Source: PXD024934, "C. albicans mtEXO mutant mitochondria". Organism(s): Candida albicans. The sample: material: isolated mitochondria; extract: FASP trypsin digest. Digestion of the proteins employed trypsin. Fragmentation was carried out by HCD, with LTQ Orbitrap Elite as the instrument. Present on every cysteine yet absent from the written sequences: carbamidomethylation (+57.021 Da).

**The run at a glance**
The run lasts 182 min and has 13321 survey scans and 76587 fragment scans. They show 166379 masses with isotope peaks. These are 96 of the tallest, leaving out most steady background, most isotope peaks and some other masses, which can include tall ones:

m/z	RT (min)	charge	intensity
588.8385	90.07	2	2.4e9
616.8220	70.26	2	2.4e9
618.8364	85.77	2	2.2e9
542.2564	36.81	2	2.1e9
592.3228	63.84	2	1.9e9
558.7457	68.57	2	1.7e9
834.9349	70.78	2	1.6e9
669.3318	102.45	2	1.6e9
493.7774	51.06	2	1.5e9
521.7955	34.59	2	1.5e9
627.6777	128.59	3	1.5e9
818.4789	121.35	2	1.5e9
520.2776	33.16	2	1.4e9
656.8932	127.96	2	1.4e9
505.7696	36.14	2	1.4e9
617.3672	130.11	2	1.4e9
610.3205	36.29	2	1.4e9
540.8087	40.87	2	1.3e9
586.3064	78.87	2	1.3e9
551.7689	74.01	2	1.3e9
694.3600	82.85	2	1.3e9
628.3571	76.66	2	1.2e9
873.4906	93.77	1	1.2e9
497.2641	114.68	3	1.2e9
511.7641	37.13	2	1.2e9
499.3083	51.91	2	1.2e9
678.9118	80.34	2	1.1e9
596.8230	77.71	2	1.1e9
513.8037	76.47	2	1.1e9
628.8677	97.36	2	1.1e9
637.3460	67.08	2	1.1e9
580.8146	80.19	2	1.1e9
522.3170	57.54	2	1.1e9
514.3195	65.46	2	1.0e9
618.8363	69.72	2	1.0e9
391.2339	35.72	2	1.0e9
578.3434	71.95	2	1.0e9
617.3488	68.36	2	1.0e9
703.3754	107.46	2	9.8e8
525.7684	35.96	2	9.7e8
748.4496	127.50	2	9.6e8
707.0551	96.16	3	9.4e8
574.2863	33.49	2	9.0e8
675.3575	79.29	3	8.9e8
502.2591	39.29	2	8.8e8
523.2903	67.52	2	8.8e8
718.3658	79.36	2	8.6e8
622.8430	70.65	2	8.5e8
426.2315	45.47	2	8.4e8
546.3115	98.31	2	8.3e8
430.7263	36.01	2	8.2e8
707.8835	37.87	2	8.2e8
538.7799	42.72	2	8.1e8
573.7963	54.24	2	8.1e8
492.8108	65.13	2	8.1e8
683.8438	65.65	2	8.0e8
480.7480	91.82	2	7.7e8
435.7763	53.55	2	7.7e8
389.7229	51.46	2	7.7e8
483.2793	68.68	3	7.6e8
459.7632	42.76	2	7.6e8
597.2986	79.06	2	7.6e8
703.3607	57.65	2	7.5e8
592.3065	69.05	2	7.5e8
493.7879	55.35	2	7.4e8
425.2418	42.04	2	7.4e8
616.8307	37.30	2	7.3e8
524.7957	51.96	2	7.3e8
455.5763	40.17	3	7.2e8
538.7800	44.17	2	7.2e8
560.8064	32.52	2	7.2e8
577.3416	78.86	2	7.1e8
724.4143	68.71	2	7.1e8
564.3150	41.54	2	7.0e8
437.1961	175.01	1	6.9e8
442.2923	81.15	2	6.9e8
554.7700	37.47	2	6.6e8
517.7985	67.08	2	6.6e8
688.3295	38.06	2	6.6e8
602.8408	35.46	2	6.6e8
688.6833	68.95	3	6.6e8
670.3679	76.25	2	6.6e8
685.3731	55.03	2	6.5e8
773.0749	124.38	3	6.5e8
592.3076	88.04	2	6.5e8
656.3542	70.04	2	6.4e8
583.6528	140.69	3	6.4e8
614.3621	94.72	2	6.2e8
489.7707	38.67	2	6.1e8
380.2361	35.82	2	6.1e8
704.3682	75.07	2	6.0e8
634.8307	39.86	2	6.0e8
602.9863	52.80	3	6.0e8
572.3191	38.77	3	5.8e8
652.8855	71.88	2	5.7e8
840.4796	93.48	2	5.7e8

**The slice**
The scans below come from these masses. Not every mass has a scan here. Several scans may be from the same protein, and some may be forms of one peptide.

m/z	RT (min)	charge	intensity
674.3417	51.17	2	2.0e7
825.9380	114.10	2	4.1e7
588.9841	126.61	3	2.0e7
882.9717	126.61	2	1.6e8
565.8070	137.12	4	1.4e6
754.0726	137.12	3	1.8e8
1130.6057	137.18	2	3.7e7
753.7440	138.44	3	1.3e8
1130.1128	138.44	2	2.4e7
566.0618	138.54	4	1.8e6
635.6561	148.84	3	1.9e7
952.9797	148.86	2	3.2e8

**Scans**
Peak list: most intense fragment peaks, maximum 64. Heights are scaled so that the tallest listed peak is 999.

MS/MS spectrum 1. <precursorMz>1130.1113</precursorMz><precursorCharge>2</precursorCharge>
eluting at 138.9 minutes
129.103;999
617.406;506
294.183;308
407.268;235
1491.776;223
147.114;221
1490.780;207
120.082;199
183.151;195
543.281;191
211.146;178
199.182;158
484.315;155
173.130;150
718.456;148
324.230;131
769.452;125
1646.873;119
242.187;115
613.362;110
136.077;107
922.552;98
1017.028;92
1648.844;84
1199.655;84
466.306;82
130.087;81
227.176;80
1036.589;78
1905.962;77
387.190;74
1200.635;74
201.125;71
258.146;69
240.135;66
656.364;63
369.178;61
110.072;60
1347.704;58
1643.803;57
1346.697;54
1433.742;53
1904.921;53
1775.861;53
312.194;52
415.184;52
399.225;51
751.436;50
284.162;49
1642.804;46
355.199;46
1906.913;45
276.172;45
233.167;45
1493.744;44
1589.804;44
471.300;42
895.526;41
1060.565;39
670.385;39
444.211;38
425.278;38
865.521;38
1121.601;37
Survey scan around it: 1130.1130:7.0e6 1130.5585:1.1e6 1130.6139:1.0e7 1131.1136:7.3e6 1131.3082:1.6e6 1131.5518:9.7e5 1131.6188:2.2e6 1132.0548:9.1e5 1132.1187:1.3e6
Candidates, best first:
1. ILKEEGVGSFYNGFTPILFK, very strong
Protein: Mitochondrial thiamine pyrophosphate carrier 1 (MIR1, Q5AP79)
Annotated peaks:
147.114	y1 +K
294.183	y2 +F
407.268	y3 +L
617.406	y5 +PI
718.456	y6 +T
865.521	y7 +F
922.552	y8 +G
1036.589	y9 +N
1199.655	y10 +Y
1433.742	y12 +SF
1490.780	y13 +G
1646.873	y15 +GV
1017.028	y18^2 +KEE
227.176	b2 +IL
484.315	b4 +KE
613.362	b5 +E
670.385	b6 +G
769.452	b7 +V
1060.565	b10 +GSF
1642.804	b15
129.103	y1-18
130.087	y1-17
276.172	y2-18
466.306	b4-18
751.436	b7-18
199.182	a2
1121.601	precursor-17^2
183.151	internal PI-28
211.146	internal PI
240.135	internal KE-18
242.187	internal LK
258.146	internal KE
312.194	internal TPI
324.230	internal PIL
369.178	internal KEE-18
387.190	internal KEE
415.184	internal EEGV
425.278	internal TPIL
444.211	internal KEEG
471.300	internal PILF
120.082	imm. F
136.077	imm. Y
1491.776	y13 13C
1643.803	b15 13C

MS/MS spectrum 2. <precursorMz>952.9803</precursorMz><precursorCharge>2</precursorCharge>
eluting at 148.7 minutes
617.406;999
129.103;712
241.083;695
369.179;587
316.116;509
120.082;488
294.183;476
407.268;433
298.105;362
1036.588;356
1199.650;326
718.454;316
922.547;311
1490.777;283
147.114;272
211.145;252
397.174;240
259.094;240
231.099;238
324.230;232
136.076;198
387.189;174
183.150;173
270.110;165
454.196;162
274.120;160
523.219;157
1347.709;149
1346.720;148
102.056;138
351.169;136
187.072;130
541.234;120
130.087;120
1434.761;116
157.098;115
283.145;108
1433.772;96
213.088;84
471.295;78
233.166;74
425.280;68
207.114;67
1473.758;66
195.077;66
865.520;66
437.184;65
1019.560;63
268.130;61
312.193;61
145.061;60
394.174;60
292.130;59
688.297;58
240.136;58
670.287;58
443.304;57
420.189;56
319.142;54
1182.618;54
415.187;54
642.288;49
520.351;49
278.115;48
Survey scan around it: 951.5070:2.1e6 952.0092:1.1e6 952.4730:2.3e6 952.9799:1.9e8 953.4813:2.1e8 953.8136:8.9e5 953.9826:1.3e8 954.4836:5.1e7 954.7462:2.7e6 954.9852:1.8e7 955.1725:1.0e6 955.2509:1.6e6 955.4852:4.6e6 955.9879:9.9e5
Compared with scan 1, this peptide measures about 354.26 Da lighter. The peaks in common include that scan's y3, y5, y6, y7, y8, y9, y10 and y13. Moved by the same mass: scan 1's b5 to 259.094 (b2 here), b6 to 316.116 (b3 here), b7 to 415.187 (b4 here).
Candidates, best first:
1. EEGVGSFYNGFTPILFK, very strong
Protein: Mitochondrial thiamine pyrophosphate carrier 1 (MIR1, Q5AP79)
Annotated peaks:
147.114	y1 +K
294.183	y2 +F
407.268	y3 +L
520.351	y4 +I
617.406	y5 +P
718.454	y6 +T
865.520	y7 +F
922.547	y8 +G
1036.588	y9 +N
1199.650	y10 +Y
1346.720	y11 +F
1490.777	y13 +GS
259.094	b2 +EE
316.116	b3 +G
415.187	b4 +V
129.103	y1-18
130.087	y1-17
1019.560	y9-17
1182.618	y10-17
1473.758	y13-17
241.083	b2-18
298.105	b3-18
397.174	b4-18
454.196	b5-18
541.234	b6-18
688.297	b7-18
102.056	a1
231.099	a2
387.189	a4
145.061	internal GS
157.098	internal GV
183.150	internal PI-28
187.072	internal EG
211.145	internal PI
274.120	internal GSF-18
278.115	internal YN
292.130	internal GSF
312.193	internal TPI
319.142	internal NGF
324.230	internal PIL
420.189	internal NGFT
425.280	internal TPIL
120.082	imm. F
136.076	imm. Y

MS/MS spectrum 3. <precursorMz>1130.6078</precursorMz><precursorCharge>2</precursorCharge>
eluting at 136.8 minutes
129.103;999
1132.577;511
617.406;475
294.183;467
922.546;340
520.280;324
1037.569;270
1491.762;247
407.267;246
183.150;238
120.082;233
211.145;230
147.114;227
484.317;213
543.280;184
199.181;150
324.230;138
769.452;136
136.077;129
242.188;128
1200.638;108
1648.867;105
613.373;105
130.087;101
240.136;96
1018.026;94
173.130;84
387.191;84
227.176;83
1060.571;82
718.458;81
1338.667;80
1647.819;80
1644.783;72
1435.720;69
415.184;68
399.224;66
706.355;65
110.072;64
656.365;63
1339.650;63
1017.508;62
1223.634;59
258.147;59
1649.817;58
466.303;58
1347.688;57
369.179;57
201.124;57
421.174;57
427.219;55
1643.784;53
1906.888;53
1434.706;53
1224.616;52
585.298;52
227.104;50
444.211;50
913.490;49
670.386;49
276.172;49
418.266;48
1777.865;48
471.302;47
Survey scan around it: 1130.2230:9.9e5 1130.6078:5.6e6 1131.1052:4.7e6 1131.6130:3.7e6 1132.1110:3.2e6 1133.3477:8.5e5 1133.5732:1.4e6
Against scan 1, the neutral mass is about 0.99 Da heavier. The peaks in common include that scan's b7, b10, y1, y2, y3, y5, y6 and y8. Moved by the same mass, divided by the ion's charge: that scan's b15 to 1643.784, y9 to 1037.569, y10 to 1200.638, y13 to 1491.762, y18^2 to 1017.508.
Candidates, best first:
1. ILKEEGVGSFYN[+0.9840]GFTPILFK, very strong
Protein: Mitochondrial thiamine pyrophosphate carrier 1 (MIR1, Q5AP79)
Annotated peaks:
147.114	y1 +K
294.183	y2 +F
407.267	y3 +L
617.406	y5 +PI
718.458	y6 +T
922.546	y8 +GF
1037.569	y9 +N[+0.9840]
1200.638	y10 +Y
1347.688	y11 +F
1491.762	y13 +GS
1017.508	y18^2
227.176	b2 +IL
484.317	b4 +KE
670.386	b6 +EG
769.452	b7 +V
913.490	b9 +GS
1060.571	b10 +F
1223.634	b11 +Y
1338.667	b12 +N[+0.9840]
1643.784	b15 +GFT
129.103	y1-18
130.087	y1-17
276.172	y2-18
466.303	b4-18
199.181	a2
183.150	internal PI-28
211.145	internal PI
240.136	internal KE-18
242.188	internal LK
258.147	internal KE
324.230	internal PIL
369.179	internal KEE-18
387.191	internal KEE
415.184	internal EEGV
421.174	internal N[+0.9840]GFT
444.211	internal KEEG
471.302	internal PILF
120.082	imm. F
136.077	imm. Y
1644.783	b15 13C

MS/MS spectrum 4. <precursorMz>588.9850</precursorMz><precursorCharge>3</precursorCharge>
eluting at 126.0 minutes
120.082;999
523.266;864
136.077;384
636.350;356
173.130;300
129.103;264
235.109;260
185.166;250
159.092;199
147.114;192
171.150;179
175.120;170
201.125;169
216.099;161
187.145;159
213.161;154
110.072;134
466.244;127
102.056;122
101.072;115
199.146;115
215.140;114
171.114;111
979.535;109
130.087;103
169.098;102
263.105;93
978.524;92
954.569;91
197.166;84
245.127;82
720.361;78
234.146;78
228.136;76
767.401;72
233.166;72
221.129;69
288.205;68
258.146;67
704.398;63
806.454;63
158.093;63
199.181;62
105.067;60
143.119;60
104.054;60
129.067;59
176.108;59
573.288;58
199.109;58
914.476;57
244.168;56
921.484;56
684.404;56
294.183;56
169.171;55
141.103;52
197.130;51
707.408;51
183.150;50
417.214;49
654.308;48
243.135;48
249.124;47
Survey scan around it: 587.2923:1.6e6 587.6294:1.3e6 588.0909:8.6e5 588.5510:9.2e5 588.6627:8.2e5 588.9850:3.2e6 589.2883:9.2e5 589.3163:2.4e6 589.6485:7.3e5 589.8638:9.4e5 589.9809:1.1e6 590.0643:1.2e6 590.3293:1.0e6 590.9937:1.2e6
Candidates, best first:
1. LVSQPTFAN[+0.9840]GLIGGFSR, strong
Protein: Mitochondrial thiamine pyrophosphate carrier 1 (MIR1, Q5AP79)
Annotated peaks:
175.120	y1 +R
466.244	y4 +GFS
523.266	y5 +G
636.350	y6 +I
806.454	y8 +GL
921.484	y9 +N[+0.9840]
213.161	b2 +LV
158.093	y1-17
245.127	y2-17
185.166	a2
228.136	internal IGG
417.214	internal PTFA
101.072	imm. Q
120.082	imm. F

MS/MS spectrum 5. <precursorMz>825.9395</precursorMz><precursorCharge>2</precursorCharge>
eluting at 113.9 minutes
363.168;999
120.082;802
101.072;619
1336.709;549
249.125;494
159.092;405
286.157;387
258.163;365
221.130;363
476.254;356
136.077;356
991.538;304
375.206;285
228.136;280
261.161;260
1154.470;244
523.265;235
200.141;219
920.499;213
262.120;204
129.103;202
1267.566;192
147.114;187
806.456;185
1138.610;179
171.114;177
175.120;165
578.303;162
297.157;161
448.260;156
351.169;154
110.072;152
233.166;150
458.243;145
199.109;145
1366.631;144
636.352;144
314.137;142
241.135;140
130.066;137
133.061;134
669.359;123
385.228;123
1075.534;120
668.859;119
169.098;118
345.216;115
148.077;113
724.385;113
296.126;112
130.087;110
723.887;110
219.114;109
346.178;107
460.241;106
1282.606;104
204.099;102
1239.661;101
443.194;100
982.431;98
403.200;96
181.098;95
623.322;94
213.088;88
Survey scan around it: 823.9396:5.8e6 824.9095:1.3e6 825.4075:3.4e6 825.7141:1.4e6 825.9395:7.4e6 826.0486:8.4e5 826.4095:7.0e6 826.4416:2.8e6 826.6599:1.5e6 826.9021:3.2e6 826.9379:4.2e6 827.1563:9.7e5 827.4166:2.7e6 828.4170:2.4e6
Relative to scan 4, the neutral mass is about 114.07 Da lighter. The peaks in common include scan 4's y1, y5, y6 and y8.
Candidates, best first:
1. VSQPTFANGLIGGFSR, very strong
Protein: Mitochondrial thiamine pyrophosphate carrier 1 (MIR1, Q5AP79)
Annotated peaks:
175.120	y1 +R
523.265	y5
636.352	y6 +I
806.456	y8 +GL
920.499	y9 +N
991.538	y10 +A
1138.610	y11 +F
1239.661	y12 +T
1336.709	y13 +P
668.859	y13^2
723.887	y14-18^2
169.098	b2-18
297.157	b3-18
228.136	internal IGG
262.120	internal GGF
346.178	internal PTF
375.206	internal IGGF
101.072	imm. Q
120.082	imm. F
669.359	y13^2 13C
724.385	y14-18^2 13C

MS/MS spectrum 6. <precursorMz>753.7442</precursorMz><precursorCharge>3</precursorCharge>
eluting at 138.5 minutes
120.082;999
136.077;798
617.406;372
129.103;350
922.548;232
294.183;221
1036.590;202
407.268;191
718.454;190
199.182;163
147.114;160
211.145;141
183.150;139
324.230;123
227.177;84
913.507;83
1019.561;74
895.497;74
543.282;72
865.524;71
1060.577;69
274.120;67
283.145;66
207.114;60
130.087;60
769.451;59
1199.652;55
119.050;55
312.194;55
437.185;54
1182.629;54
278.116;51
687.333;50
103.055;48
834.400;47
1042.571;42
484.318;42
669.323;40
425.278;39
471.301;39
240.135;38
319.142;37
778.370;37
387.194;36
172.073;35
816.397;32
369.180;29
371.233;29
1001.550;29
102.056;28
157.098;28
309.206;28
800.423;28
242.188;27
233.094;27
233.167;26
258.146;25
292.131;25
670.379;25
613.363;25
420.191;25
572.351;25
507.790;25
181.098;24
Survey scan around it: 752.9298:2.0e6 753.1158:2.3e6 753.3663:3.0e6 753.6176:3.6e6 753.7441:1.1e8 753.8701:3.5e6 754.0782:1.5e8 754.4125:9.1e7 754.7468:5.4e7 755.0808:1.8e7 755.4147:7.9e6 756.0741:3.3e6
Same neutral mass as scan 1, in a different charge state and at about the same time. Recurring here: scan 1's y2, y3, y5, y6, y7, y8, y9 and y10.
Candidates, best first:
1. ILKEEGVGSFYNGFTPILFK, very strong
Protein: Mitochondrial thiamine pyrophosphate carrier 1 (MIR1, Q5AP79)
Annotated peaks:
147.114	y1 +K
294.183	y2 +F
407.268	y3 +L
617.406	y5 +PI
309.206	y5^2
718.454	y6 +T
865.524	y7 +F
922.548	y8 +G
1036.590	y9 +N
1199.652	y10 +Y
227.177	b2 +IL
484.318	b4 +KE
613.363	b5 +E
670.379	b6 +G
769.451	b7 +V
913.507	b9 +GS
1060.577	b10 +F
129.103	y1-18
130.087	y1-17
1019.561	y9-17
1182.629	y10-17
895.497	b9-18
1042.571	b10-18
199.182	a2
157.098	internal GV
172.073	internal NG
183.150	internal PI-28
211.145	internal PI
240.135	internal KE-18
242.188	internal LK
258.146	internal KE
274.120	internal GSF-18
278.116	internal YN
292.131	internal GSF
312.194	internal TPI
319.142	internal NGF
324.230	internal PIL
371.233	internal LKE
420.191	internal NGFT
425.278	internal TPIL
471.301	internal PILF
102.056	imm. E
120.082	imm. F
136.077	imm. Y

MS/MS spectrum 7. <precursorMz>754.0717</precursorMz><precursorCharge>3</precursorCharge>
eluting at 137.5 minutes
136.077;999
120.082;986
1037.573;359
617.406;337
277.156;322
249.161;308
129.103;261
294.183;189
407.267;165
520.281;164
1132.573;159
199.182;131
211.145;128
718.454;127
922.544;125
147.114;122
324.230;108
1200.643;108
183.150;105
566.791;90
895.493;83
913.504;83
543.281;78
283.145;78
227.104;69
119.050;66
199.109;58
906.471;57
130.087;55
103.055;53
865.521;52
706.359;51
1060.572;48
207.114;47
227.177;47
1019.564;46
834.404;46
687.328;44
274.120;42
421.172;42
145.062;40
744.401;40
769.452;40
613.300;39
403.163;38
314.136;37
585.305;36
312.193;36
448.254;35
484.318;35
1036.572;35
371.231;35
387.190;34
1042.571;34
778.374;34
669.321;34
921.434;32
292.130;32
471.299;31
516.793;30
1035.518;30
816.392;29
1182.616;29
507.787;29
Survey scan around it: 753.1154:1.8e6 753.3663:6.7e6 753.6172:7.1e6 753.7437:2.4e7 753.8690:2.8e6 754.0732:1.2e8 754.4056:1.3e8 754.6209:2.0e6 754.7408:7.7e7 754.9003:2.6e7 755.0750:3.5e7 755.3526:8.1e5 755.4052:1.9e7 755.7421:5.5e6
Same neutral mass as scan 3, in a different charge state. Recurring here: that scan's y1, y2, y3, y5, y6, y8, y9 and y10.
Candidates, best first:
1. ILKEEGVGSFYN[+0.9840]GFTPILFK, very strong
Protein: Mitochondrial thiamine pyrophosphate carrier 1 (MIR1, Q5AP79)
Annotated peaks:
147.114	y1 +K
294.183	y2 +F
407.267	y3 +L
617.406	y5 +PI
718.454	y6 +T
865.521	y7 +F
922.544	y8 +G
1037.573	y9 +N[+0.9840]
1200.643	y10 +Y
227.177	b2 +IL
484.318	b4 +KE
769.452	b7 +EGV
913.504	b9 +GS
1060.572	b10 +F
129.103	y1-18
130.087	y1-17
277.156	y2-17
1019.564	y9-18
1182.616	y10-18
895.493	b9-18
448.254	b9-18^2
1042.571	b10-18
199.182	a2
145.062	internal GS
183.150	internal PI-28
199.109	internal TP
211.145	internal PI
274.120	internal GSF-18
292.130	internal GSF
312.193	internal TPI
324.230	internal PIL
371.231	internal LKE
387.190	internal KEE
421.172	internal N[+0.9840]GFT
471.299	internal PILF
120.082	imm. F
136.077	imm. Y

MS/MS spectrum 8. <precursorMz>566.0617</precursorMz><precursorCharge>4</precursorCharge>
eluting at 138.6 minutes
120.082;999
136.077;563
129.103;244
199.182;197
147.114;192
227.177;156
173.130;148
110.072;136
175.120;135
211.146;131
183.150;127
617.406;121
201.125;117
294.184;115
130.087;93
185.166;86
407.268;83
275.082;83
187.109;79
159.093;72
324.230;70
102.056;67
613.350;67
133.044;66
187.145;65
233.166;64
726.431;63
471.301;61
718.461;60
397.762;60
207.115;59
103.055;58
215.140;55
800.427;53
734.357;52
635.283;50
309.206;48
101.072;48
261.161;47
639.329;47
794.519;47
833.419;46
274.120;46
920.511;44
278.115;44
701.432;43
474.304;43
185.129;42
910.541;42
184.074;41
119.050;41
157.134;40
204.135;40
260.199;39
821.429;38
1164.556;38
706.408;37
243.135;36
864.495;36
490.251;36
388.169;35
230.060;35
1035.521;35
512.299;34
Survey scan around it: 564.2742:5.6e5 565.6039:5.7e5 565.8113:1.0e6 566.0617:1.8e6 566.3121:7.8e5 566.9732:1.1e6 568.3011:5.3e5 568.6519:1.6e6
Candidates, best first:
1. ILKEEGVGSFYNGFTPILFK at M+2, strong
Protein: Mitochondrial thiamine pyrophosphate carrier 1 (MIR1, Q5AP79)
Annotated peaks:
147.114	y1 +K
294.184	y2 +F
407.268	y3 +L
204.135	y3^2
617.406	y5 +PI
309.206	y5^2
718.461	y6 +T
227.177	b2 +IL
129.103	y1-18
130.087	y1-17
701.432	y6-17
199.182	a2
183.150	internal PI-28
211.146	internal PI
233.166	internal LF-28
261.161	internal LF
278.115	internal YN
324.230	internal PIL
471.301	internal PILF
102.056	imm. E
120.082	imm. F
136.077	imm. Y

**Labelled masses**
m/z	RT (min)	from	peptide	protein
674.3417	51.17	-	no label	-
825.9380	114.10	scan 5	VSQPTFANGLIGGFSR	MIR1
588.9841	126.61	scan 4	LVSQPTFAN[+0.9840]GLIGGFSR	MIR1
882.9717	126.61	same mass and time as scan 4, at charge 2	LVSQPTFAN[+0.9840]GLIGGFSR	MIR1
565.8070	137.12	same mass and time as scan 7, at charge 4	ILKEEGVGSFYN[+0.9840]GFTPILFK	MIR1
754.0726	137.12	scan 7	ILKEEGVGSFYN[+0.9840]GFTPILFK	MIR1
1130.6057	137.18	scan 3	ILKEEGVGSFYN[+0.9840]GFTPILFK	MIR1
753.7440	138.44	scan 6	ILKEEGVGSFYNGFTPILFK	MIR1
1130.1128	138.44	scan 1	ILKEEGVGSFYNGFTPILFK	MIR1
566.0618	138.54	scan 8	ILKEEGVGSFYNGFTPILFK at M+2	MIR1
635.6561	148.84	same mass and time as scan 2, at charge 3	EEGVGSFYNGFTPILFK	MIR1
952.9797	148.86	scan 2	EEGVGSFYNGFTPILFK	MIR1

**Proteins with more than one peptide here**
- Scans 1, 2, 3, 4, 5, 6, 7 and 8: 4 peptides of Mitochondrial thiamine pyrophosphate carrier 1 (MIR1, Q5AP79). These scans cover residues 143-179 of its 307 residues.